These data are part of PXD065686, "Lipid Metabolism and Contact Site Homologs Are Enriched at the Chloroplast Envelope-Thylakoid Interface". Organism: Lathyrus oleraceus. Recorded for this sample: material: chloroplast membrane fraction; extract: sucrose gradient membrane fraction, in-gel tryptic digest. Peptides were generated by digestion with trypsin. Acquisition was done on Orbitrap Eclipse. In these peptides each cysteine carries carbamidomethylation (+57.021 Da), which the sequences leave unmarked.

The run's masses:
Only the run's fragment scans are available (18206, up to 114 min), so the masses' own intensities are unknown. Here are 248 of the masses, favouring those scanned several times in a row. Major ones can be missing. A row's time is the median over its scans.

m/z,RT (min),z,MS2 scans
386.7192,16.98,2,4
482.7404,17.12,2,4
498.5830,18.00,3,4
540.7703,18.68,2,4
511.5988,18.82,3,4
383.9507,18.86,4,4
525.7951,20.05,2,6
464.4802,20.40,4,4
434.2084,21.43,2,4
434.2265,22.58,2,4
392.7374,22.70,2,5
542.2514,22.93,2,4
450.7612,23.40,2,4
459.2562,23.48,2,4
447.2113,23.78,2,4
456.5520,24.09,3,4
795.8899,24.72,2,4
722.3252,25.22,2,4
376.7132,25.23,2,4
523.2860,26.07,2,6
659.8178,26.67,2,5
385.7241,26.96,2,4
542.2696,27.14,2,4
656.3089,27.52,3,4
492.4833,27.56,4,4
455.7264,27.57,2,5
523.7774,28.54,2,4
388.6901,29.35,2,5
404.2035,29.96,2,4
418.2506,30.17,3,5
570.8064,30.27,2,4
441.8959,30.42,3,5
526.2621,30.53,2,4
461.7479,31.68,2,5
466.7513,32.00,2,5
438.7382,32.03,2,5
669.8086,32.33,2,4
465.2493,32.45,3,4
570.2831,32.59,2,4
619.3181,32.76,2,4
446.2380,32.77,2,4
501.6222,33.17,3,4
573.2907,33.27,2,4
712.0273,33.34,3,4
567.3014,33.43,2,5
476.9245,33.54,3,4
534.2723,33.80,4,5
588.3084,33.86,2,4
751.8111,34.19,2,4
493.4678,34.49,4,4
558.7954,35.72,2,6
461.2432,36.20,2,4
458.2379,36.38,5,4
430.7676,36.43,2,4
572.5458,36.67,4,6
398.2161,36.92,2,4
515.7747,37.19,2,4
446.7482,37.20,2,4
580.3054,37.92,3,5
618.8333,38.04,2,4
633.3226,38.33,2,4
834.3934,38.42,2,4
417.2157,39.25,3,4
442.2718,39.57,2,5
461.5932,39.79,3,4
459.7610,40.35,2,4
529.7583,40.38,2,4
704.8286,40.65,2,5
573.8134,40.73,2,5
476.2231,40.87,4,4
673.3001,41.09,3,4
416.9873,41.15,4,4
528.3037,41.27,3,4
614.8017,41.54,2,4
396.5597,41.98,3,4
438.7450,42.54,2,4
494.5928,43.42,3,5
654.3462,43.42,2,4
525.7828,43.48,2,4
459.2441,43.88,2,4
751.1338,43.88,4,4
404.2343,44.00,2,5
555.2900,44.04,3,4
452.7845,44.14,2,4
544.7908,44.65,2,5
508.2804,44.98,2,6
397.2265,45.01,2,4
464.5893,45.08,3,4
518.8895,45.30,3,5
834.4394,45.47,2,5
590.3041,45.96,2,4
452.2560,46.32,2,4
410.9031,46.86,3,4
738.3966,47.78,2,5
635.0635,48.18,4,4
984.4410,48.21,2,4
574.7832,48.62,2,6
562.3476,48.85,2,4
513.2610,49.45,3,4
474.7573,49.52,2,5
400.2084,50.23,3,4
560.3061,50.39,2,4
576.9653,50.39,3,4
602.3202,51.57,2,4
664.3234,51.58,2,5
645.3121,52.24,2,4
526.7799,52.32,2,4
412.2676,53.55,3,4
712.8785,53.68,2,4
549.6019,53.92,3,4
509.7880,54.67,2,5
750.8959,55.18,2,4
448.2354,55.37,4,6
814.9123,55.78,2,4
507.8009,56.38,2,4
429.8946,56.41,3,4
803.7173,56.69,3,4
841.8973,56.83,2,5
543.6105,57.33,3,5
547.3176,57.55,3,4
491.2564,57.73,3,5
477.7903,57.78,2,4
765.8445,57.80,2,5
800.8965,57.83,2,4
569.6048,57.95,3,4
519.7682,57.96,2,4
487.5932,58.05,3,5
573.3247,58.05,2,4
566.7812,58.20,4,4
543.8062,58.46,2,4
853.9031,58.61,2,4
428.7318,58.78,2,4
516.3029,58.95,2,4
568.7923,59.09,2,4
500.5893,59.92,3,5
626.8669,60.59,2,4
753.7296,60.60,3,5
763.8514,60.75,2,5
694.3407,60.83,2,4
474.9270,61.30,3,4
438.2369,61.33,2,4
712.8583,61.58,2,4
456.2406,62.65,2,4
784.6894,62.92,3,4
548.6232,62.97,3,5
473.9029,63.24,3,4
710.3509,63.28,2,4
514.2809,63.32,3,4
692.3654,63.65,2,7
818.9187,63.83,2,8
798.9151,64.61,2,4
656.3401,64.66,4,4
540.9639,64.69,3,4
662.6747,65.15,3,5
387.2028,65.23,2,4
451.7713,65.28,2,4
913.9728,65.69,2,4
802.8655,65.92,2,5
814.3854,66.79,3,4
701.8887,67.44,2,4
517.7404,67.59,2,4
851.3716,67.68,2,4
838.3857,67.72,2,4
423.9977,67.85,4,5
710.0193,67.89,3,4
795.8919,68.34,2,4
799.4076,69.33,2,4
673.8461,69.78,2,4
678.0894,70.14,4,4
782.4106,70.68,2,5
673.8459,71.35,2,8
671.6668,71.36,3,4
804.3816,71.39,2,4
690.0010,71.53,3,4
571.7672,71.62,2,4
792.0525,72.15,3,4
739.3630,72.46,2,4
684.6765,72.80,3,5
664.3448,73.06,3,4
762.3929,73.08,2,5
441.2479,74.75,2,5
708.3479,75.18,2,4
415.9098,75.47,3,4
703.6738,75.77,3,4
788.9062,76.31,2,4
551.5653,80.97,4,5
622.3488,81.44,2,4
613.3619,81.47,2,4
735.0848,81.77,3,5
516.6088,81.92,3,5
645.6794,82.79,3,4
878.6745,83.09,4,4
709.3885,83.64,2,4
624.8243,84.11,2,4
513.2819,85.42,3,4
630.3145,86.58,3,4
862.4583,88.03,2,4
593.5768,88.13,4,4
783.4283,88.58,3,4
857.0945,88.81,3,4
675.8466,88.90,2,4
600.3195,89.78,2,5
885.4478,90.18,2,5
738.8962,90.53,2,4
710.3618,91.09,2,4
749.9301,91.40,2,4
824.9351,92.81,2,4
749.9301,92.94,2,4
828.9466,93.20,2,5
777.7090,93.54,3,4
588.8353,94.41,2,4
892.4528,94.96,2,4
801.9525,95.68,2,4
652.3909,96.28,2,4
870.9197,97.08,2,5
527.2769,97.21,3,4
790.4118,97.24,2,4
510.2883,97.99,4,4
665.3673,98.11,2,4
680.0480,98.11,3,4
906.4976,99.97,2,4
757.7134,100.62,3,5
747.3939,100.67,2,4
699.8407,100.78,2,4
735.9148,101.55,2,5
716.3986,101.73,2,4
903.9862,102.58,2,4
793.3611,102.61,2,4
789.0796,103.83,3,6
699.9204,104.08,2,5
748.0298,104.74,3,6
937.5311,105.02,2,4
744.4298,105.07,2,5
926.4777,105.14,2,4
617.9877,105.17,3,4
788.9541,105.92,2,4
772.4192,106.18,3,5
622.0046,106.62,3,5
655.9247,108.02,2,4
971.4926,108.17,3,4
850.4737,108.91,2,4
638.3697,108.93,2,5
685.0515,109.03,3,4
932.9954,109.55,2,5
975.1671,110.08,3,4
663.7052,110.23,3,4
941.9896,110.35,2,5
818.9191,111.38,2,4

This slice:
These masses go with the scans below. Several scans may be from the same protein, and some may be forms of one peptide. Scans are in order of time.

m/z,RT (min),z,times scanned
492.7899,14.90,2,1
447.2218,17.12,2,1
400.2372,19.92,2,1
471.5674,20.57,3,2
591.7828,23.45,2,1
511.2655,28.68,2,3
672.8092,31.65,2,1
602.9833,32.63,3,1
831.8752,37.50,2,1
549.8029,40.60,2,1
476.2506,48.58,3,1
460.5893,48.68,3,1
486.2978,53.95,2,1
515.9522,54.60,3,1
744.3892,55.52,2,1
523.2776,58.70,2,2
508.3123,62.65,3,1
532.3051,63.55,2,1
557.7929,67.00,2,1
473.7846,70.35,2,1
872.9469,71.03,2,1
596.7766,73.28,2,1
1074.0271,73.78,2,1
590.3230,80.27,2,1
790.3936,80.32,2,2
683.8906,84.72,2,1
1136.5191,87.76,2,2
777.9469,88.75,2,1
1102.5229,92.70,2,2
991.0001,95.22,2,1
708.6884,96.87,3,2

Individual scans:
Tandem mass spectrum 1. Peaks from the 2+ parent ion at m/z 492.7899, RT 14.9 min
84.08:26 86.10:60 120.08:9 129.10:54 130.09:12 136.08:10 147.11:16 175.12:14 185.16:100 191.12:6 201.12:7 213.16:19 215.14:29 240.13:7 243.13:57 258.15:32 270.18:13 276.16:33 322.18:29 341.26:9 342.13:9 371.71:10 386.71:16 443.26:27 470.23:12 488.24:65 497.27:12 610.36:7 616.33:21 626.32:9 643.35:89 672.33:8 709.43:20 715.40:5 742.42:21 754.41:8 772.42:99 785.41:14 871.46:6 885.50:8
Fragment matches: 84.08 = immonium K-NH3 | 86.10 = immonium L/I | 129.10 = y1-H2O | 130.09 = y1-NH3 | 147.11 = y1 | 185.16 = a2 | 213.16 = b2 | 258.15 = y2-H2O | 270.18 = b3 | 276.16 = y2 | 342.13 = int PDE | 386.71 = y7(2+) | 443.26 = y8(2+) | 470.23 = y4-H2O | 488.24 = y4 | 616.33 = y5 | 709.43 = b7 | 715.40 = y6 | 754.41 = y7-H2O | 772.42 = y7 | 885.50 = y8
Leading candidate: VIGVKPDEK
Conf.: 0.99
Protein: Acyl-activating enzyme 16 (KIW84_052949, A0A9D5AI35)

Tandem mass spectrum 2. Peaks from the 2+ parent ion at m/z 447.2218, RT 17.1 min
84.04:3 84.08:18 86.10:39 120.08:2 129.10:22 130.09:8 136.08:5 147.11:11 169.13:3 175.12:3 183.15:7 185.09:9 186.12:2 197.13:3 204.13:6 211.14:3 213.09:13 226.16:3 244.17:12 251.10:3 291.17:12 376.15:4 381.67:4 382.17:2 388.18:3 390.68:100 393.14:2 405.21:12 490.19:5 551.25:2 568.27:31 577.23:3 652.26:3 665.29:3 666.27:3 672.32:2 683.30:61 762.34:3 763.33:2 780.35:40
Fragment matches: 84.08 = immonium K-NH3 | 86.10 = immonium L/I | 129.10 = y1-H2O | 130.09 = y1-NH3 | 136.08 = immonium Y | 147.11 = y1 | 183.15 = a2 | 185.09 = int PD-CO | 186.12 = y2-H2O | 204.13 = y2 | 211.14 = b2 | 213.09 = int PD | 291.17 = y3 | 376.15 = int PDY | 381.67 = y7-H2O(2+) | 382.17 = y7-NH3(2+) | 388.18 = y4-NH3 | 390.68 = y7(2+) | 393.14 = int DYN | 405.21 = y4 | 490.19 = int PDYN | 551.25 = y5-NH3 | 568.27 = y5 | 577.23 = int PDYNS | 665.29 = y6-H2O | 666.27 = y6-NH3 | 683.30 = y6 | 762.34 = y7-H2O | 763.33 = y7-NH3 | 780.35 = y7
Leading candidate: LPDYNSGK
Conf.: 0.99
Protein: Voltage-dependent anion-selective channel protein 2 (KIW84_025012, A0A9D4YH14)

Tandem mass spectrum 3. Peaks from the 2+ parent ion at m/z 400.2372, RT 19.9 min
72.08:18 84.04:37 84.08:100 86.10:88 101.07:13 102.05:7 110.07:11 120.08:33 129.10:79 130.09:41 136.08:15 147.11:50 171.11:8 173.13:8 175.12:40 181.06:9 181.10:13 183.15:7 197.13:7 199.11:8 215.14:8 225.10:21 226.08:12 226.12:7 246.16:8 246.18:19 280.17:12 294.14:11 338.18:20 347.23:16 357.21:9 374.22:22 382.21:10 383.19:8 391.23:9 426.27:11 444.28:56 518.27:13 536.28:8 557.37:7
Fragment matches: 72.08 = immonium V | 84.04 = immonium Q-NH3 | 84.08 = immonium K-NH3 | 86.10 = immonium L/I | 101.07 = a1 | 129.10 = y1-H2O | 130.09 = y1-NH3 | 147.11 = y1 | 171.11 = int PT-CO | 181.10 = int PT-H2O | 199.11 = int PT | 225.10 = b2-H2O | 226.08 = b2-NH3 | 246.18 = y2 | 338.18 = b3-H2O | 347.23 = y3 | 391.23 = parent-H2O(2+) | 426.27 = y4-H2O | 444.28 = y4 | 536.28 = b5-H2O | 557.37 = y5
Leading candidate: QNLPTVK
Conf.: 0.99
Protein: magnesium chelatase (KIW84_062817, A0A9D4W9D3)

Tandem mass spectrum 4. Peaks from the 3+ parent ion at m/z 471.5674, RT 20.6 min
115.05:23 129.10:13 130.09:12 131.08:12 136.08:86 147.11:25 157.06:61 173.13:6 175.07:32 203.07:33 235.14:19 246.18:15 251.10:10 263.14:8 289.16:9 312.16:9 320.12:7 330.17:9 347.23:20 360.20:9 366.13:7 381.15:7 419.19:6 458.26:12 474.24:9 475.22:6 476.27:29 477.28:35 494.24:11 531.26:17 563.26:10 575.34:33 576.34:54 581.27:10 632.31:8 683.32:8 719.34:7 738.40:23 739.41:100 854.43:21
Fragment matches: 115.05 = b2 | 289.16 = y3 | 360.20 = y4 | 381.15 = b4 | 474.24 = y5 | 494.24 = b5 | 531.26 = y6 | 563.26 = b6-H2O | 581.27 = b6 | 632.31 = y7 | 719.34 = y8
Leading candidate: GGHELSLSTGNAGGR
Conf.: 0.90
Protein: Superoxide dismutase [Cu-Zn], chloroplastic (SODCP, P11964)
Probable second peptide in the scan: SDYVETVK [z=2] - 147.11 = y1 | 203.07 = b2 | 246.18 = y2 | 347.23 = y3 | 366.13 = b3 | 476.27 = y4 | 575.34 = y5 | 738.40 = y6

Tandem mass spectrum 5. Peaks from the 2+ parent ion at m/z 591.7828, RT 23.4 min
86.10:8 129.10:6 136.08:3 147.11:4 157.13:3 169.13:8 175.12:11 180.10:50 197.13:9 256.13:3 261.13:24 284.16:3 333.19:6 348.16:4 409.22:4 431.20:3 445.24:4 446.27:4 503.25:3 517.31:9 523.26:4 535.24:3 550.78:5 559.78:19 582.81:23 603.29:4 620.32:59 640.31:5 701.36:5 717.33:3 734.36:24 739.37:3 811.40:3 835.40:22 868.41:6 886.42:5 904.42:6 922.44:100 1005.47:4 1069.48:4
Fragment matches: 86.10 = immonium L/I | 175.12 = y1 | 197.13 = b2-CH4SO | 261.13 = b2 | 284.16 = b3-CH4SO | 348.16 = b3 | 409.22 = y3 | 431.20 = b4-H2O | 523.26 = y4 | 535.24 = y9(2+) | 559.78 = parent-CH4SO(2+) | 603.29 = y5-NH3 | 620.32 = y5 | 717.33 = y6-NH3 | 734.36 = y6 | 835.40 = y7 | 904.42 = y8-H2O | 922.44 = y8 | 1005.47 = y9-CH4SO | 1069.48 = y9
Leading candidate: LM[Oxidation]STNPNSFR
Conf.: 0.99
Protein: magnesium chelatase (KIW84_062817, A0A9D4W9D3)

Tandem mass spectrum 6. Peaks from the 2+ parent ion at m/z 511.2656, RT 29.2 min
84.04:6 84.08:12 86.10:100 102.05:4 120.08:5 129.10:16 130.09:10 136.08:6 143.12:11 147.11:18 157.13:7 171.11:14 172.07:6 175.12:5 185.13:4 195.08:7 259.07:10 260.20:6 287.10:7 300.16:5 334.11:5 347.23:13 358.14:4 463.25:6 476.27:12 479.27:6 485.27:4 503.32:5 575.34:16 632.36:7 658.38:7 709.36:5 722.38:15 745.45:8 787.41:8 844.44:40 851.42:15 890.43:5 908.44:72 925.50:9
Fragment matches: 84.04 = immonium E-H2O | 84.08 = immonium K-NH3 | 86.10 = immonium L/I | 102.05 = immonium E | 129.10 = y1-H2O | 130.09 = y1-NH3 | 143.12 = a2 | 147.11 = y1 | 171.11 = b2 | 260.20 = y2 | 300.16 = b3 | 334.11 = int GEM[Oxidation] | 347.23 = y3 | 476.27 = y4 | 479.27 = parent-CH4SO(2+) | 575.34 = y5 | 658.38 = y6-CH4SO | 722.38 = y6 | 787.41 = y7-CH4SO | 844.44 = y8-CH4SO | 851.42 = y7 | 890.43 = y8-H2O | 908.44 = y8
Leading candidate: IGEM[Oxidation]VESIK
Conf.: 0.99
Protein: NAD(P)H-quinone oxidoreductase subunit H, chloroplastic (ndhH, A0A0F6NFX6)

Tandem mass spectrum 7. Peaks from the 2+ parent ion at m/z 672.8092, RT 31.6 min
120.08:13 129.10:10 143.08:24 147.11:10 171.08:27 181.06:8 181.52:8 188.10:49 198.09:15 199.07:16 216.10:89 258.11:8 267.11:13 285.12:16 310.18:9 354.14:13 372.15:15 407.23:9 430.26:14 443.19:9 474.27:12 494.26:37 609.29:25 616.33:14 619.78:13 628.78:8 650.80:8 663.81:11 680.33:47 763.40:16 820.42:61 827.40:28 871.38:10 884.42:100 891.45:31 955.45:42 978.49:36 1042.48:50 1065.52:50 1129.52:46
Fragment matches: 120.08 = immonium F | 129.10 = y1-H2O | 147.11 = y1 | 188.10 = a2 | 198.09 = b2-H2O | 199.07 = b2-NH3 | 216.10 = b2 | 285.12 = b3-H2O | 372.15 = b4-H2O | 407.23 = y3 | 430.26 = y4-CH4SO | 443.19 = b5-H2O | 494.26 = y4 | 609.29 = y5 | 616.33 = y6-CH4SO | 680.33 = y6 | 763.40 = y7-CH4SO | 820.42 = y8-CH4SO | 827.40 = y7 | 884.42 = y8 | 891.45 = y9-CH4SO | 955.45 = y9 | 978.49 = y10-CH4SO | 1042.48 = y10 | 1065.52 = y11-CH4SO | 1129.52 = y11
Leading candidate: NTSSAGFADSM[Oxidation]LK
Conf.: 0.99
Protein: magnesium chelatase (KIW84_062817, A0A9D4W9D3)

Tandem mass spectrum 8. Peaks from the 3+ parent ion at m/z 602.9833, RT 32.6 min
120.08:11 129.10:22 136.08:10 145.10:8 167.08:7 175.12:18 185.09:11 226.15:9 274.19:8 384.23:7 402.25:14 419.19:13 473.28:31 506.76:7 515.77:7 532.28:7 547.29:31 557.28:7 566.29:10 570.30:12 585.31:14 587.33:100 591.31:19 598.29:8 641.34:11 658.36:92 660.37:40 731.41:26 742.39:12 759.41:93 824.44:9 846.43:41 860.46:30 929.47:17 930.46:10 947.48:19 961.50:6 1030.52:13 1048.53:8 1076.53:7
Fragment matches: 136.08 = immonium Y | 167.08 = int PS-H2O | 175.12 = y1 | 185.09 = int PS | 226.15 = b2 | 274.19 = y2 | 384.23 = b4 | 402.25 = y3 | 419.19 = int PSAY | 473.28 = y4 | 515.77 = b10-H2O(2+) | 532.28 = int PSAYI | 547.29 = b5 | 566.29 = b11-H2O(2+) | 570.30 = y5-NH3 | 587.33 = y5 | 641.34 = y6-NH3 | 658.36 = y6 | 660.37 = b6 | 731.41 = b7 | 742.39 = y7-NH3 | 759.41 = y7 | 846.43 = b8 | 860.46 = y8 | 929.47 = b9-H2O | 930.46 = b9-NH3 | 947.48 = b9 | 961.50 = y9 | 1030.52 = b10-H2O | 1048.53 = b10 | 1076.53 = y10
Leading candidate: KPSAYIADTTTANAQVR
Conf.: 0.99
Protein: magnesium chelatase (KIW84_062817, A0A9D4W9D3)

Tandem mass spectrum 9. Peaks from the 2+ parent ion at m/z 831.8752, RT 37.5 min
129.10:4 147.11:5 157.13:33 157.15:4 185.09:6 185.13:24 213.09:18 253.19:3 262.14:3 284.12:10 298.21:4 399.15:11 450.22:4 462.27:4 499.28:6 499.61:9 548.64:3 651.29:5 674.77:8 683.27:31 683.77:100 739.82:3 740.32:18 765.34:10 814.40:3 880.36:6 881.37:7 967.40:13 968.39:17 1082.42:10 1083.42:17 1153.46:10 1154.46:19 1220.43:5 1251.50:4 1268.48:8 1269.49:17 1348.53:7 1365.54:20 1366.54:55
Fragment matches: 129.10 = y1-H2O | 147.11 = y1 | 157.13 = a2 | 185.13 = b2 | 262.14 = y2 | 284.12 = int PDA | 298.21 = b3 | 399.15 = int PDAD | 450.22 = y4 | 651.29 = y6 | 683.27 = y13(2+) | 739.82 = y14(2+) | 765.34 = y7 | 880.36 = y8 | 967.40 = y9 | 1082.42 = y10 | 1153.46 = y11 | 1268.48 = y12 | 1365.54 = y13
Leading candidate: ALLPDADSDNSNSTDK
Conf.: 0.99
Protein: polyribonucleotide nucleotidyltransferase (KIW84_032907, A0A9D5B2D4)

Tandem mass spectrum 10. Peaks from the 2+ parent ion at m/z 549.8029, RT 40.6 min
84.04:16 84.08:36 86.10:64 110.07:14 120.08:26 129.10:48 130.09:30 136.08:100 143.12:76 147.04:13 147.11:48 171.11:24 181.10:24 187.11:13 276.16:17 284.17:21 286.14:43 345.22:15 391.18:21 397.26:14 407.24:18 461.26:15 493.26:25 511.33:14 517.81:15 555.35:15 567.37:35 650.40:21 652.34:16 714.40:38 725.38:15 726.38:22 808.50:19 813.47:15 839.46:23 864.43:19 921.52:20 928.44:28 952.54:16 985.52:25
Fragment matches: 84.08 = immonium K-NH3 | 86.10 = immonium L/I | 110.07 = immonium H | 129.10 = y1-H2O | 130.09 = y1-NH3 | 143.12 = a2 | 147.11 = y1 | 171.11 = b2 | 284.17 = y2 | 286.14 = b3 | 397.26 = y3 | 407.24 = y7(2+) | 461.26 = y9-CH4SO(2+) | 493.26 = y9(2+) | 517.81 = parent-CH4SO(2+) | 567.37 = y5 | 650.40 = y6-CH4SO | 714.40 = y6 | 813.47 = y7 | 921.52 = y9-CH4SO | 985.52 = y9
Leading candidate: LGDVM[Oxidation]GILHK
Conf.: 0.99
Protein: 60S ribosomal protein L19 (KIW84_025144, A0A9D4YIQ2)

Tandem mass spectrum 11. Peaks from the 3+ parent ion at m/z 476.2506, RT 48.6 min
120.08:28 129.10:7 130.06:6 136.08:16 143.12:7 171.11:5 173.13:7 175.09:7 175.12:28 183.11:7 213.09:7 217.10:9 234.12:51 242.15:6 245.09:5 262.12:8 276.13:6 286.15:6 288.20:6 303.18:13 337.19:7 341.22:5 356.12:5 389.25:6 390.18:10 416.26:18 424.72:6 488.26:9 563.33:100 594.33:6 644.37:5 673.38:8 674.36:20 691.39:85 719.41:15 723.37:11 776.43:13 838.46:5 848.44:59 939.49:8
Fragment matches: 136.08 = immonium Y | 143.12 = a2 | 171.11 = b2 | 175.12 = y1 | 242.15 = b3 | 288.20 = y2 | 341.22 = b4 | 389.25 = y3 | 488.26 = b5 | 644.37 = y6-H2O | 719.41 = y7 | 776.43 = y8 | 939.49 = y9
Leading candidate: VAAVM[Oxidation]YGGVSSTIR
Conf.: 0.99
Protein: Protein MITOFERRINLIKE 1 (KIW84_012746, A0A9D5BIA6)
Probable second peptide in the scan: NFQFIQR [z=2] - 262.12 = b2 | 303.18 = y2 | 390.18 = b3 | 416.26 = y3 | 691.39 = y5 | 838.46 = y6

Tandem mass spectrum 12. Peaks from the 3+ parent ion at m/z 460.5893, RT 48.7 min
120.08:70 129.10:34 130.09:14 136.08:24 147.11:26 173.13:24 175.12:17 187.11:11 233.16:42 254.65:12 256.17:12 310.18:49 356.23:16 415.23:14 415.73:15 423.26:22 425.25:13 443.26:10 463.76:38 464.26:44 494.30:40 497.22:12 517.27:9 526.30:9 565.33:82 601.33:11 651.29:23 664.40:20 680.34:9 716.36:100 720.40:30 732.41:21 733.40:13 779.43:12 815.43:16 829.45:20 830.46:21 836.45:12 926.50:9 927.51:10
Fragment matches: 129.10 = y1-H2O | 130.09 = y1-NH3 | 136.08 = immonium Y | 147.11 = y1 | 256.17 = int AAL | 310.18 = y2 | 356.23 = b4 | 423.26 = y3 | 425.25 = b5-H2O | 443.26 = b5 | 494.30 = y4 | 526.30 = b6-H2O | 565.33 = y5 | 601.33 = b7 | 664.40 = y6 | 716.36 = b8 | 779.43 = y7 | 815.43 = b9 | 836.45 = y8
Leading candidate: KGGLSTGDVAALYK
Conf.: 0.99
Protein: Voltage-dependent anion-selective channel protein 2 (KIW84_025012, A0A9D4YH14)

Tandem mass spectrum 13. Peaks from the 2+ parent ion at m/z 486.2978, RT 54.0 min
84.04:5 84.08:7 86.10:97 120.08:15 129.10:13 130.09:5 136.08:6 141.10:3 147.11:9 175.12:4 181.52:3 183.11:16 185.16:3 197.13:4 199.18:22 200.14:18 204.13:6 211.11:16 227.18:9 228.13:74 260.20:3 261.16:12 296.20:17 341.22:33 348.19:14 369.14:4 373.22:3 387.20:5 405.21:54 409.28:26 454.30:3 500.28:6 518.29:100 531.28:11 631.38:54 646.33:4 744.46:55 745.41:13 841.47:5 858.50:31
Fragment matches: 84.08 = immonium K-NH3 | 86.10 = immonium L/I | 129.10 = y1-H2O | 130.09 = y1-NH3 | 147.11 = y1 | 199.18 = int LI-CO | 200.14 = a2 | 204.13 = y2 | 211.11 = b2-NH3 | 227.18 = int LI | 228.13 = b2 | 261.16 = y3 | 341.22 = b3 | 348.19 = y4 | 387.20 = y5-H2O | 405.21 = y5 | 454.30 = b4 | 500.28 = y6-H2O | 518.29 = y6 | 631.38 = y7 | 744.46 = y8 | 841.47 = y9-NH3 | 858.50 = y9
Leading candidate: INLIIGSGGK
Conf.: 0.99
Protein: polyribonucleotide nucleotidyltransferase (KIW84_032907, A0A9D5B2D4)

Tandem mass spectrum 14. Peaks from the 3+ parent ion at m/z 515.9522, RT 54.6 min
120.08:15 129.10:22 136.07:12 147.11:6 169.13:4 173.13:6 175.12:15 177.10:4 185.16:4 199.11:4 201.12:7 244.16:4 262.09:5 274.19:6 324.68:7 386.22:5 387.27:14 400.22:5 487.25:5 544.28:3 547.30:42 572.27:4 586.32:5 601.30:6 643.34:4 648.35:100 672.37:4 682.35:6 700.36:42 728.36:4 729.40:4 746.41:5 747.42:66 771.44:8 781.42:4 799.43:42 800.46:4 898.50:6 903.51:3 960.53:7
Fragment matches: 173.13 = int VT-CO | 175.12 = y1 | 201.12 = int VT | 262.09 = int TC | 274.19 = y2 | 324.68 = y5(2+) | 387.27 = y3 | 400.22 = b4 | 487.25 = b5 | 547.30 = y4 | 586.32 = b6 | 643.34 = b7 | 648.35 = y5 | 672.37 = a8 | 682.35 = b8-H2O | 700.36 = b8 | 729.40 = y6-H2O | 747.42 = y6 | 771.44 = a9 | 781.42 = b9-H2O | 799.43 = b9 | 898.50 = b10 | 903.51 = y8 | 960.53 = y9
Leading candidate: VKGDSVGGVVTCIVR
Conf.: 0.98
Protein: Chorismate synthase (KIW84_064972, A0A9D5A8Z2)

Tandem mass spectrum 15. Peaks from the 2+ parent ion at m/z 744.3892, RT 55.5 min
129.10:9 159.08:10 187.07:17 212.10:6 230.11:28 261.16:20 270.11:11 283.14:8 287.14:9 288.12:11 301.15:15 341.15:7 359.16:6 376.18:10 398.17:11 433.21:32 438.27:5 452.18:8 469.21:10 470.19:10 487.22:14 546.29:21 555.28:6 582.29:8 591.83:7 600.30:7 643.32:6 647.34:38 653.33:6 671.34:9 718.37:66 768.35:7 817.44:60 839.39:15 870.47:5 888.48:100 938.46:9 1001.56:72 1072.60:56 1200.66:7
Fragment matches: 129.10 = y1-H2O | 159.08 = a2 | 187.07 = b2 | 212.10 = int TQ-H2O | 230.11 = int TQ | 261.16 = y2 | 270.11 = b3-H2O | 283.14 = int TQA-H2O | 288.12 = b3 | 301.15 = int TQA | 359.16 = y3-NH3 | 376.18 = y3 | 398.17 = b4-H2O | 433.21 = y4 | 469.21 = b5-H2O | 470.19 = b5-NH3 | 487.22 = b5 | 546.29 = y5 | 582.29 = b6-H2O | 591.83 = y12-H2O(2+) | 600.30 = b6 | 647.34 = y6 | 653.33 = b7-H2O | 671.34 = b7 | 718.37 = y7 | 817.44 = y8 | 870.47 = y9-H2O | 888.48 = y9 | 1001.56 = y10 | 1072.60 = y11 | 1200.66 = y12
Leading candidate: GETQALAVATLGDNK
Conf.: 0.99
Protein: polyribonucleotide nucleotidyltransferase (KIW84_032907, A0A9D5B2D4)

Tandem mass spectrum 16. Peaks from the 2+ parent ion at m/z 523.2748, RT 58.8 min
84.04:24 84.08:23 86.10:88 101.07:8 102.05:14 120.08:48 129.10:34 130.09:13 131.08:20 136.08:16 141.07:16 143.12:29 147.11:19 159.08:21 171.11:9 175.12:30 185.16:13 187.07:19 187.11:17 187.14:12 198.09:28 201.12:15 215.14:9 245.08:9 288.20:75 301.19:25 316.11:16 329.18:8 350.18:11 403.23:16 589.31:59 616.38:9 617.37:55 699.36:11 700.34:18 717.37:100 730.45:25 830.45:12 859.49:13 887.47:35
Fragment matches: 84.04 = immonium Q-NH3 | 86.10 = immonium L/I | 101.07 = immonium Q | 131.08 = a2 | 141.07 = b2-H2O | 143.12 = int GI-CO | 159.08 = b2 | 171.11 = int GI | 175.12 = y1 | 198.09 = b3-H2O | 288.20 = y2 | 301.19 = a4 | 329.18 = b4 | 350.18 = y5-H2O(2+) | 403.23 = y3 | 589.31 = y4 | 699.36 = y5-H2O | 700.34 = y5-NH3 | 717.37 = y5 | 830.45 = y6 | 887.47 = y7
Leading candidate: ASGIQWDLR
Conf.: 0.99
Protein: NAD(P)H-quinone oxidoreductase subunit H, chloroplastic (ndhH, A0A0F6NFX6)

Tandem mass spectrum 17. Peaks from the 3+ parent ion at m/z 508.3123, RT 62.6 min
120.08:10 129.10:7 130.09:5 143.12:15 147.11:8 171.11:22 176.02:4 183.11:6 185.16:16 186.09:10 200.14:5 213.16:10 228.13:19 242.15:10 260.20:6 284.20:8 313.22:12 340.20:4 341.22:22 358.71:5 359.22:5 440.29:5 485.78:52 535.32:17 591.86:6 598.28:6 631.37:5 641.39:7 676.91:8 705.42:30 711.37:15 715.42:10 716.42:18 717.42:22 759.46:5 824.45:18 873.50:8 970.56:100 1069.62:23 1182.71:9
Fragment matches: 129.10 = y1-H2O | 130.09 = y1-NH3 | 143.12 = a2 | 147.11 = y1 | 171.11 = b2 | 185.16 = int VI-CO | 213.16 = int VI | 228.13 = int GAV | 242.15 = b3 | 260.20 = y2 | 284.20 = int AVI | 313.22 = a4 | 340.20 = int PNK | 341.22 = b4 | 485.78 = y8(2+) | 535.32 = y9(2+) | 591.86 = y10(2+) | 598.28 = int PNKEE | 631.37 = y5 | 641.39 = y11(2+) | 676.91 = y12(2+) | 705.42 = y13(2+) | 711.37 = int PNKEEI | 759.46 = y6 | 873.50 = y7 | 970.56 = y8 | 1069.62 = y9 | 1182.71 = y10
Leading candidate: LGAVIVPNKEEILK
Conf.: 0.99
Protein: Acyl-activating enzyme 16 (KIW84_052949, A0A9D5AI35)

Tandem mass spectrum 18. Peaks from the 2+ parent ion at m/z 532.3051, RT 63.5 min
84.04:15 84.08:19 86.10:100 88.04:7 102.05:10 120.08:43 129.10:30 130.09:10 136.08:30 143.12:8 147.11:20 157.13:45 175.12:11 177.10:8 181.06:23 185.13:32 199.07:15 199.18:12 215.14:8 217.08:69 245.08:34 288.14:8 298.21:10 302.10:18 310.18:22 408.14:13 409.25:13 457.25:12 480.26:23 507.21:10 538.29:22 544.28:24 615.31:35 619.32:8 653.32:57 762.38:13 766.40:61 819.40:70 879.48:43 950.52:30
Fragment matches: 84.04 = immonium E-H2O | 84.08 = immonium K-NH3 | 86.10 = immonium L/I | 102.05 = immonium E | 129.10 = y1-H2O | 130.09 = y1-NH3 | 136.08 = immonium Y | 147.11 = y1 | 157.13 = a2 | 185.13 = b2 | 217.08 = int N[Deamidated]E-CO | 245.08 = int N[Deamidated]E | 298.21 = b3 | 408.14 = int N[Deamidated]EY | 409.25 = y3 | 507.21 = int N[Deamidated]EYV | 538.29 = y4 | 653.32 = y5 | 766.40 = y6 | 879.48 = y7 | 950.52 = y8
Leading candidate: IAILN[Deamidated]EYVK
Conf.: 0.98
Protein: Protein MITOFERRINLIKE 1 (KIW84_012746, A0A9D5BIA6)

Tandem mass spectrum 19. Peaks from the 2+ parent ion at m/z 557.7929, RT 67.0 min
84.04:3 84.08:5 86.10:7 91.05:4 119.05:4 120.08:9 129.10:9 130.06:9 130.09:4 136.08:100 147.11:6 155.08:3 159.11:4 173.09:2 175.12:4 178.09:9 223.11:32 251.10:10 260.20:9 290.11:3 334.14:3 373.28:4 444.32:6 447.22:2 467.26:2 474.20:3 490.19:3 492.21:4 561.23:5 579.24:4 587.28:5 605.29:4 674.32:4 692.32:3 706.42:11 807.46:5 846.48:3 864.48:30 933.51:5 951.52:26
Fragment matches: 84.08 = immonium K-NH3 | 86.10 = immonium L/I | 120.08 = immonium F | 129.10 = y1-H2O | 130.09 = y1-NH3 | 136.08 = immonium Y | 147.11 = y1 | 223.11 = a2 | 251.10 = b2 | 260.20 = y2 | 290.11 = b3-H2O | 334.14 = int FDA | 373.28 = y3 | 444.32 = y4 | 447.22 = int FDAI | 467.26 = y9-H2O(2+) | 706.42 = y6 | 807.46 = y7 | 846.48 = y8-H2O | 864.48 = y8 | 933.51 = y9-H2O | 951.52 = y9
Leading candidate: YSGTFDAILK
Conf.: 0.99
Protein: Peroxisomal nicotinamide adenine dinucleotide carrier (KIW84_063108, A0A9D4W6T9)

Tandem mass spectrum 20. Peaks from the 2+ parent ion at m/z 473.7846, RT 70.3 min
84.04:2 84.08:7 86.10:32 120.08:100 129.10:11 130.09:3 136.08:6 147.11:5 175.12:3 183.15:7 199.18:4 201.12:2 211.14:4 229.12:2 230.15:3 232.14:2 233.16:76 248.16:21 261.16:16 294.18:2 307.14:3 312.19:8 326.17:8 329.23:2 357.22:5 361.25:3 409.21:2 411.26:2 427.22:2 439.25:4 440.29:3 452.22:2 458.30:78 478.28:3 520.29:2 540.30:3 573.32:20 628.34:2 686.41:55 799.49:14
Fragment matches: 84.08 = immonium K-NH3 | 86.10 = immonium L/I | 120.08 = immonium F | 129.10 = y1-H2O | 130.09 = y1-NH3 | 147.11 = y1 | 183.15 = int PI-CO | 201.12 = int ID-CO | 211.14 = int PI | 229.12 = int ID | 230.15 = y2-H2O | 233.16 = a2 | 248.16 = y2 | 261.16 = b2 | 294.18 = int PIT-H2O | 312.19 = int PIT | 326.17 = int IDP | 361.25 = y3 | 427.22 = int DPIT | 440.29 = y4-H2O | 458.30 = y4 | 573.32 = y5 | 686.41 = y6 | 799.49 = y7
Leading candidate: FLIDPITK
Conf.: 0.99
Protein: magnesium chelatase (KIW84_062817, A0A9D4W9D3)

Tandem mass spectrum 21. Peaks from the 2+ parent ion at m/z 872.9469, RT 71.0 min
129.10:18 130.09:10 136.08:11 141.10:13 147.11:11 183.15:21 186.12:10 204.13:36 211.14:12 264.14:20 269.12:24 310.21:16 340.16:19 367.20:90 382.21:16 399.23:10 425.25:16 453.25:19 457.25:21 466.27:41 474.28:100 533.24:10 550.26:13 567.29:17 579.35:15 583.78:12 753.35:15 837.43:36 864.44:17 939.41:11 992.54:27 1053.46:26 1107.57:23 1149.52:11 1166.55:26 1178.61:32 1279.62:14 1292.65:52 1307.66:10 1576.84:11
Fragment matches: 129.10 = y1-H2O | 130.09 = y1-NH3 | 136.08 = immonium Y | 141.10 = a2 | 147.11 = y1 | 186.12 = y2-H2O | 204.13 = y2 | 269.12 = int PGN | 340.16 = b4 | 367.20 = y3 | 382.21 = int PGNL | 425.25 = a5 | 453.25 = b5 | 466.27 = y4 | 550.26 = b6-NH3 | 567.29 = b6 | 579.35 = y5 | 753.35 = b8 | 837.43 = y16(2+) | 864.44 = parent-NH3(2+) | 992.54 = y9 | 1053.46 = b11 | 1107.57 = y10 | 1149.52 = b12-NH3 | 1166.55 = b12 | 1178.61 = y11 | 1279.62 = b13 | 1292.65 = y12
Leading candidate: APGNLNADGENLLVYGK
Conf.: 0.99
Protein: magnesium chelatase (KIW84_062817, A0A9D4W9D3)

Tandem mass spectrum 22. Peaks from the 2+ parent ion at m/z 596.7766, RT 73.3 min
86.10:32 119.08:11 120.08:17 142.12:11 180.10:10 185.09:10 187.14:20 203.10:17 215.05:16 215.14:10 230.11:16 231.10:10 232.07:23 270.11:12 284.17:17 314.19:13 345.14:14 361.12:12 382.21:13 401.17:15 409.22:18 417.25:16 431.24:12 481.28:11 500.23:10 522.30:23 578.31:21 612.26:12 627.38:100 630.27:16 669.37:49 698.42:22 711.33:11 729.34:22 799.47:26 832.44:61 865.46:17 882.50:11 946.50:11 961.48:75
Fragment matches: 86.10 = immonium L/I | 120.08 = immonium F | 232.07 = b2 | 361.12 = b3 | 409.22 = y3 | 522.30 = y4 | 669.37 = y5 | 832.44 = y6 | 961.48 = y7
Leading candidate: ACEYFIFSR
Conf.: 0.99
Protein: Acyl-activating enzyme 16 (KIW84_052949, A0A9D5AI35)

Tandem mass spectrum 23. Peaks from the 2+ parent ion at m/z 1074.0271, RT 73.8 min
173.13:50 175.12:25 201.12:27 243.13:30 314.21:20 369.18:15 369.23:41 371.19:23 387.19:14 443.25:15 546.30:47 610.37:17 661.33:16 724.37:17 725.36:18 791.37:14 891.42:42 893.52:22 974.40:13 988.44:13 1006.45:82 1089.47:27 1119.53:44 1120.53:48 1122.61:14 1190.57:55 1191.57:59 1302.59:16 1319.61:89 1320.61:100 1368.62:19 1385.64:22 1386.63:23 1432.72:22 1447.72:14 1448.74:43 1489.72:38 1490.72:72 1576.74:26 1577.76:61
Fragment matches: 173.13 = a2 | 175.12 = y1 | 201.12 = b2 | 243.13 = int IE | 314.21 = b3 | 371.19 = int IEQ | 387.19 = int SGIE | 443.25 = b4 | 546.30 = y5 | 661.33 = y6 | 891.42 = y8 | 988.44 = y9-H2O | 1006.45 = y9 | 1119.53 = y10 | 1120.53 = y10 isotope | 1190.57 = y11 | 1191.57 = y11 isotope | 1302.59 = y12-NH3 | 1319.61 = y12 | 1320.61 = y12 isotope | 1489.72 = y14 | 1576.74 = y15
Leading candidate: SIIEQSGIEAIDTEDNGTVR
Conf.: 0.99
Protein: polyribonucleotide nucleotidyltransferase (KIW84_032907, A0A9D5B2D4)

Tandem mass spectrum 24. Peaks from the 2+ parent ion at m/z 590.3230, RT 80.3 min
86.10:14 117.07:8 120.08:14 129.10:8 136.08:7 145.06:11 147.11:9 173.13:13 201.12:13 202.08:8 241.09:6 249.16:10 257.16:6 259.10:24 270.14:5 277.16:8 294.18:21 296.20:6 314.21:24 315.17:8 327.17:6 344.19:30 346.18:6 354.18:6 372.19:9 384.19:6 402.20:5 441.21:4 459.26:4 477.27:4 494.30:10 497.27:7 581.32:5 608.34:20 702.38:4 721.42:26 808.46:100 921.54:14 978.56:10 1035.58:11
Fragment matches: 86.10 = immonium L/I | 117.07 = a2 | 120.08 = immonium F | 129.10 = y1-H2O | 145.06 = b2 | 147.11 = y1 | 173.13 = int LS-CO | 201.12 = int LS | 202.08 = b3 | 241.09 = b4-H2O | 259.10 = b4 | 277.16 = y2-NH3 | 294.18 = y2 | 296.20 = int LSL-H2O | 314.21 = int LSL | 315.17 = int SLN | 344.19 = a5 | 354.18 = b5-H2O | 372.19 = b5 | 402.20 = int SLNS | 441.21 = b6-H2O | 477.27 = y4-NH3 | 494.30 = y4 | 581.32 = parent-H2O(2+) | 608.34 = y5 | 721.42 = y6 | 808.46 = y7 | 921.54 = y8 | 978.56 = y9 | 1035.58 = y10
Leading candidate: SGGGLSLNSIFK
Conf.: 0.99
Protein: Uncharacterized protein (KIW84_076172, A0A9D4VX10)

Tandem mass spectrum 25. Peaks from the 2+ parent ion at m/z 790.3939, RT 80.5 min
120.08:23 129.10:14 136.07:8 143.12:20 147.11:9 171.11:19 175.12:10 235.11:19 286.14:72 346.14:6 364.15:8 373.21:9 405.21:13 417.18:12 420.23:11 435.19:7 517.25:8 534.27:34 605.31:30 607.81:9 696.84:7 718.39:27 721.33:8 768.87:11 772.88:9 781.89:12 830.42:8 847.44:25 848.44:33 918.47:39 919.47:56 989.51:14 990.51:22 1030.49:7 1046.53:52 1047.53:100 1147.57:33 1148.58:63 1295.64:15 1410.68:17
Fragment matches: 120.08 = immonium F | 129.10 = y1-H2O | 143.12 = a2 | 147.11 = y1 | 171.11 = b2 | 286.14 = b3 | 346.14 = int DFT-H2O | 364.15 = int DFT | 420.23 = y3 | 435.19 = int ADFT | 517.25 = y4-NH3 | 534.27 = y4 | 605.31 = y5 | 718.39 = y6 | 781.89 = parent-NH3(2+) | 847.44 = y7 | 918.47 = y8 | 989.51 = y9 | 1147.57 = y11
Leading candidate: VADFTGAAELANCLK
Conf.: 0.99
Protein: malate dehydrogenase (nemdh, O81609)

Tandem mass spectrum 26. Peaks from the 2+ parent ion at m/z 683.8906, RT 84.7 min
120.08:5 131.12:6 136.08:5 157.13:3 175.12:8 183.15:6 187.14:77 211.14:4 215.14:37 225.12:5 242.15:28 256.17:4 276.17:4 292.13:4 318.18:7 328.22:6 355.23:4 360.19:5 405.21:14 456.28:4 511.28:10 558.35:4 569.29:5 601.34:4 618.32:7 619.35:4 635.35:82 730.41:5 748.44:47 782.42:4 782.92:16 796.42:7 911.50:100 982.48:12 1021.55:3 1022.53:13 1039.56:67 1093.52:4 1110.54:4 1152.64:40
Fragment matches: 136.08 = immonium Y | 175.12 = y1 | 183.15 = int LP-CO | 187.14 = a2 | 211.14 = int LP | 215.14 = b2 | 242.15 = int IQ | 276.17 = y2 | 292.13 = int QY | 318.18 = y5(2+) | 328.22 = b3 | 355.23 = int IIQ | 360.19 = int PYV | 405.21 = int IQY | 456.28 = b4 | 511.28 = y8-H2O(2+) | 618.32 = y5-NH3 | 619.35 = b5 | 635.35 = y5 | 748.44 = y6 | 911.50 = y7 | 1021.55 = y8-H2O | 1022.53 = y8-NH3 | 1039.56 = y8 | 1152.64 = y9
Leading candidate: TIIQYLPYVTR
Conf.: 0.99
Protein: NAD(P)H-quinone oxidoreductase subunit H, chloroplastic (ndhH, A0A0F6NFX6)

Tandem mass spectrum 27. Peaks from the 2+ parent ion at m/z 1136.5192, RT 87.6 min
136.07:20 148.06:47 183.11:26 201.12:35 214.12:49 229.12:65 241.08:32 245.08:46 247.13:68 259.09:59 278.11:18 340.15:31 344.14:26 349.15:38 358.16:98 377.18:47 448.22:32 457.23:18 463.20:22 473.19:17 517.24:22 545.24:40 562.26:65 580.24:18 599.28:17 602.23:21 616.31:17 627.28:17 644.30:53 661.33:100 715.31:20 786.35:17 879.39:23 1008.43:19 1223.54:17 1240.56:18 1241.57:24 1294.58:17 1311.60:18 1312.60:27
Fragment matches: 136.07 = immonium Y | 148.06 = y1 | 214.12 = b2 | 229.12 = y2-H2O | 241.08 = int EE-H2O | 245.08 = int DE | 247.13 = y2 | 259.09 = int EE | 278.11 = int NY | 344.14 = int DEV | 349.15 = int NYA | 358.16 = y3-H2O | 377.18 = b3 | 448.22 = b4 | 457.23 = int LDEV | 473.19 = int DEVE | 545.24 = b5-NH3 | 562.26 = b5 | 644.30 = b6-NH3 | 661.33 = b6 | 715.31 = y6-H2O | 1223.54 = b11-NH3 | 1240.56 = b11 | 1241.57 = b11 isotope | 1294.58 = b12-NH3 | 1311.60 = b12 | 1312.60 = b12 isotope
Leading candidate: VNYANVSTNNYALDEVEEVE
Conf.: 0.90
Protein: Uncharacterized protein (KIW84_061780, A0A9D4W584)

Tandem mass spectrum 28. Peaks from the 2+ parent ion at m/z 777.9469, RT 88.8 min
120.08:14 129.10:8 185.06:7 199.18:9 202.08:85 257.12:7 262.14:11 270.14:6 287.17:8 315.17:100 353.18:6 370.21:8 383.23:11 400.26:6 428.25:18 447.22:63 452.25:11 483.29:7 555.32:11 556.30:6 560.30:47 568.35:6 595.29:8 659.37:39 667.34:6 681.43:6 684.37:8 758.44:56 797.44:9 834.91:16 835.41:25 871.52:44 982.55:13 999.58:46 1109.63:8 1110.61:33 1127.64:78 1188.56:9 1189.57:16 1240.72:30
Fragment matches: 129.10 = y1-H2O | 185.06 = b2-NH3 | 202.08 = b2 | 257.12 = int QQ | 262.14 = y2 | 287.17 = a3 | 315.17 = b3 | 370.21 = int IQQ | 400.26 = a4 | 428.25 = b4 | 447.22 = y4 | 483.29 = int LIQQ | 555.32 = y10-H2O(2+) | 556.30 = b5 | 560.30 = y5 | 659.37 = y6 | 667.34 = b6-NH3 | 684.37 = b6 | 758.44 = y7 | 871.52 = y8 | 982.55 = y9-NH3 | 999.58 = y9 | 1109.63 = y10-H2O | 1110.61 = y10-NH3 | 1127.64 = y10 | 1240.72 = y11
Leading candidate: SNLIQQIVVIGQDK
Conf.: 0.99
Protein: Acyl-activating enzyme 16 (KIW84_052949, A0A9D5AI35)

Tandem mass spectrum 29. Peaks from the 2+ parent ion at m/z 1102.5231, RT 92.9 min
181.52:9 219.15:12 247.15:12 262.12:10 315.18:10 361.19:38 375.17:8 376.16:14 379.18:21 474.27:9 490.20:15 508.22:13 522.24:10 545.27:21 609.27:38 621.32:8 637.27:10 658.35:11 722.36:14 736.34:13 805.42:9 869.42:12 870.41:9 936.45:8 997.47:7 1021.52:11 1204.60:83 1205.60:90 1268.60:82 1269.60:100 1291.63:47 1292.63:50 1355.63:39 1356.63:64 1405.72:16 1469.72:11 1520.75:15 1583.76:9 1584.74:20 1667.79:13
Fragment matches: 219.15 = a2 | 247.15 = b2 | 315.18 = y3-CH4SO | 361.19 = b3 | 375.17 = int NLM[Oxidation] | 376.16 = int LM[Oxidation]D | 379.18 = y3 | 474.27 = b4 | 490.20 = y4-H2O | 508.22 = y4 | 522.24 = int FNLM[Oxidation] | 545.27 = y5-CH4SO | 609.27 = y5 | 621.32 = b5 | 658.35 = y6-CH4SO | 722.36 = y6 | 736.34 = b6 | 805.42 = y7-CH4SO | 869.42 = y7 | 936.45 = b8 | 997.47 = y8 | 1204.60 = y11-CH4SO | 1205.60 = y11-CH4SO isotope | 1268.60 = y11 | 1269.60 = y11 isotope | 1291.63 = y12-CH4SO | 1292.63 = y12-CH4SO isotope | 1355.63 = y12 | 1356.63 = y12 isotope | 1583.76 = y14
Leading candidate: VFNLM[Oxidation]DLSPSSQFITEGM[Oxidation]R
Conf.: 0.99
Protein: ABC transporter B member 26 (KIW84_023056, A0A9D4YC04)

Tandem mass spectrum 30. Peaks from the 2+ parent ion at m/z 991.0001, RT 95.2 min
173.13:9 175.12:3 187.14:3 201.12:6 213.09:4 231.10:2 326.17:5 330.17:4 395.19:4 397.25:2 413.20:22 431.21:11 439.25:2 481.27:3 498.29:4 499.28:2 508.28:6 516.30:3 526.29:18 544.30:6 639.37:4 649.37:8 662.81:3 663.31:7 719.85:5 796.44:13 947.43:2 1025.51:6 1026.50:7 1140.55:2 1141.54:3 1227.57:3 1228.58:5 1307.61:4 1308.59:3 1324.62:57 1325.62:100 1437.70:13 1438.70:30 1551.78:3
Fragment matches: 173.13 = a2 | 175.12 = y1 | 201.12 = b2 | 213.09 = int ET-H2O | 231.10 = int ET | 330.17 = b3 | 413.20 = b4-H2O | 431.21 = b4 | 516.30 = a5 | 526.29 = b5-H2O | 544.30 = b5 | 639.37 = b6-H2O | 649.37 = y5 | 662.81 = y11(2+) | 796.44 = y6 | 1025.51 = y8 | 1026.50 = y8 isotope | 1227.57 = y10 | 1324.62 = y11 | 1437.70 = y12
Leading candidate: SLETILPSDNDFPYTIR
Conf.: 0.99
Protein: polyribonucleotide nucleotidyltransferase (KIW84_032907, A0A9D5B2D4)

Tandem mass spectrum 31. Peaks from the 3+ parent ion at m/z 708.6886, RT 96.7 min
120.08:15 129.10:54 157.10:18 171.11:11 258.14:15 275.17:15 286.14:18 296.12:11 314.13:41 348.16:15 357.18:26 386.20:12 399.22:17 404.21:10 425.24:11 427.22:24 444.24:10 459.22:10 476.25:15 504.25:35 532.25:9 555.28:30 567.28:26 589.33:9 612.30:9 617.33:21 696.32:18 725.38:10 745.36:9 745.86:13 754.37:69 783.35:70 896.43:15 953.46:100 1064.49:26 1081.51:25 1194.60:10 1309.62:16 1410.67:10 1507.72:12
Fragment matches: 120.08 = immonium F | 129.10 = a2 | 157.10 = b2 | 171.11 = int GL | 258.14 = a3 | 275.17 = y2 | 286.14 = b3 | 296.12 = int PTD-H2O | 314.13 = int PTD | 348.16 = int EAF | 357.18 = b4 | 386.20 = y3-H2O | 404.21 = y3 | 427.22 = int IPTD | 476.25 = a5 | 504.25 = b5 | 532.25 = y9-H2O(2+) | 555.28 = int PTDLQ | 567.28 = y4 | 589.33 = a6 | 612.30 = int PTDLQG | 617.33 = b6 | 696.32 = y5 | 745.36 = y13-H2O(2+) | 745.86 = y13-NH3(2+) | 754.37 = y13(2+) | 783.35 = y6 | 896.43 = y7 | 953.46 = y8 | 1064.49 = y9-NH3 | 1081.51 = y9 | 1194.60 = y10 | 1309.62 = y11 | 1410.67 = y12 | 1507.72 = y13
Leading candidate: GVEAFIPTDLQGLSEYEQK
Conf.: 0.99
Protein: malate dehydrogenase (nemdh, O81609)

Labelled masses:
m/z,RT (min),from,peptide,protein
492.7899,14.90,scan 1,VIGVKPDEK,Acyl-activating enzyme 16 (A0A9D5AI35)
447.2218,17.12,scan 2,LPDYNSGK,Voltage-dependent anion-selective channel protein 2 (A0A9D4YH14)
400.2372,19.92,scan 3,QNLPTVK,magnesium chelatase (A0A9D4W9D3)
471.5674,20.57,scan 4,GGHELSLSTGNAGGR,SODCP
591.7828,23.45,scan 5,LM[Oxidation]STNPNSFR,magnesium chelatase (A0A9D4W9D3)
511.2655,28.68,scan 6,IGEM[Oxidation]VESIK,ndhH
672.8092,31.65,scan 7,NTSSAGFADSM[Oxidation]LK,magnesium chelatase (A0A9D4W9D3)
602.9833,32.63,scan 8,KPSAYIADTTTANAQVR,magnesium chelatase (A0A9D4W9D3)
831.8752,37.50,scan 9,ALLPDADSDNSNSTDK,polyribonucleotide nucleotidyltransferase (A0A9D5B2D4)
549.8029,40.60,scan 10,LGDVM[Oxidation]GILHK,60S ribosomal protein L19 (A0A9D4YIQ2)
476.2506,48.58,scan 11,VAAVM[Oxidation]YGGVSSTIR,Protein MITOFERRINLIKE 1 (A0A9D5BIA6)
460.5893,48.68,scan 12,KGGLSTGDVAALYK,Voltage-dependent anion-selective channel protein 2 (A0A9D4YH14)
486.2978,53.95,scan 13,INLIIGSGGK,polyribonucleotide nucleotidyltransferase (A0A9D5B2D4)
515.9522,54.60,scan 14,VKGDSVGGVVTCIVR,Chorismate synthase (A0A9D5A8Z2)
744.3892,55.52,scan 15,GETQALAVATLGDNK,polyribonucleotide nucleotidyltransferase (A0A9D5B2D4)
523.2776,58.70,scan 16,ASGIQWDLR,ndhH
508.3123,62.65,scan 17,LGAVIVPNKEEILK,Acyl-activating enzyme 16 (A0A9D5AI35)
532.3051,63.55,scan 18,IAILN[Deamidated]EYVK,Protein MITOFERRINLIKE 1 (A0A9D5BIA6)
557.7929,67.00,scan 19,YSGTFDAILK,Peroxisomal nicotinamide adenine dinucleotide carrier (A0A9D4W6T9)
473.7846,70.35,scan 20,FLIDPITK,magnesium chelatase (A0A9D4W9D3)
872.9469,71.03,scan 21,APGNLNADGENLLVYGK,magnesium chelatase (A0A9D4W9D3)
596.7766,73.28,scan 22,ACEYFIFSR,Acyl-activating enzyme 16 (A0A9D5AI35)
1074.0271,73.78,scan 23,SIIEQSGIEAIDTEDNGTVR,polyribonucleotide nucleotidyltransferase (A0A9D5B2D4)
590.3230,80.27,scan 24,SGGGLSLNSIFK,Uncharacterized protein (A0A9D4VX10)
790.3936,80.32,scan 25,VADFTGAAELANCLK,nemdh
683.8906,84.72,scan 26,TIIQYLPYVTR,ndhH
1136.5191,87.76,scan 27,VNYANVSTNNYALDEVEEVE,Uncharacterized protein (A0A9D4W584)
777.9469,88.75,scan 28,SNLIQQIVVIGQDK,Acyl-activating enzyme 16 (A0A9D5AI35)
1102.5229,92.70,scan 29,VFNLM[Oxidation]DLSPSSQFITEGM[Oxidation]R,ABC transporter B member 26 (A0A9D4YC04)
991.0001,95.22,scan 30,SLETILPSDNDFPYTIR,polyribonucleotide nucleotidyltransferase (A0A9D5B2D4)
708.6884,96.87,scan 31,GVEAFIPTDLQGLSEYEQK,nemdh

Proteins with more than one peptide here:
- Scans 1, 17, 22 and 28: 4 peptides of Acyl-activating enzyme 16 (KIW84_052949, A0A9D5AI35). These scans cover residues 124-132, 317-325, 609-622 and 625-638 of its 738 residues.
- Scans 2 and 12: 2 peptides of Voltage-dependent anion-selective channel protein 2 (KIW84_025012, A0A9D4YH14). These scans cover residues 80-93 and 130-137 of its 308 residues.
- Scans 3, 5, 7, 8, 20 and 21: 6 peptides of magnesium chelatase (KIW84_062817, A0A9D4W9D3). These scans cover residues 75-81, 206-218, 374-381, 598-614, 1244-1260 and 1333-1342 of its 1383 residues.
- Scans 6, 16 and 26: 3 peptides of NAD(P)H-quinone oxidoreductase subunit H, chloroplastic (ndhH, A0A0F6NFX6). These scans cover residues 59-69, 226-234 and 265-273 of its 393 residues.
- Scans 9, 13, 15, 23 and 30: 5 peptides of polyribonucleotide nucleotidyltransferase (KIW84_032907, A0A9D5B2D4). These scans cover residues 475-489, 540-556, 701-710, 714-733 and 829-844 of its 936 residues.
- Scans 11 and 18: 2 peptides of Protein MITOFERRINLIKE 1 (KIW84_012746, A0A9D5BIA6). These scans cover residues 305-318 and 356-364 of its 376 residues.
- Scans 25 and 31: 2 peptides of malate dehydrogenase (nemdh, O81609). These scans cover residues 132-146 and 353-371 of its 398 residues.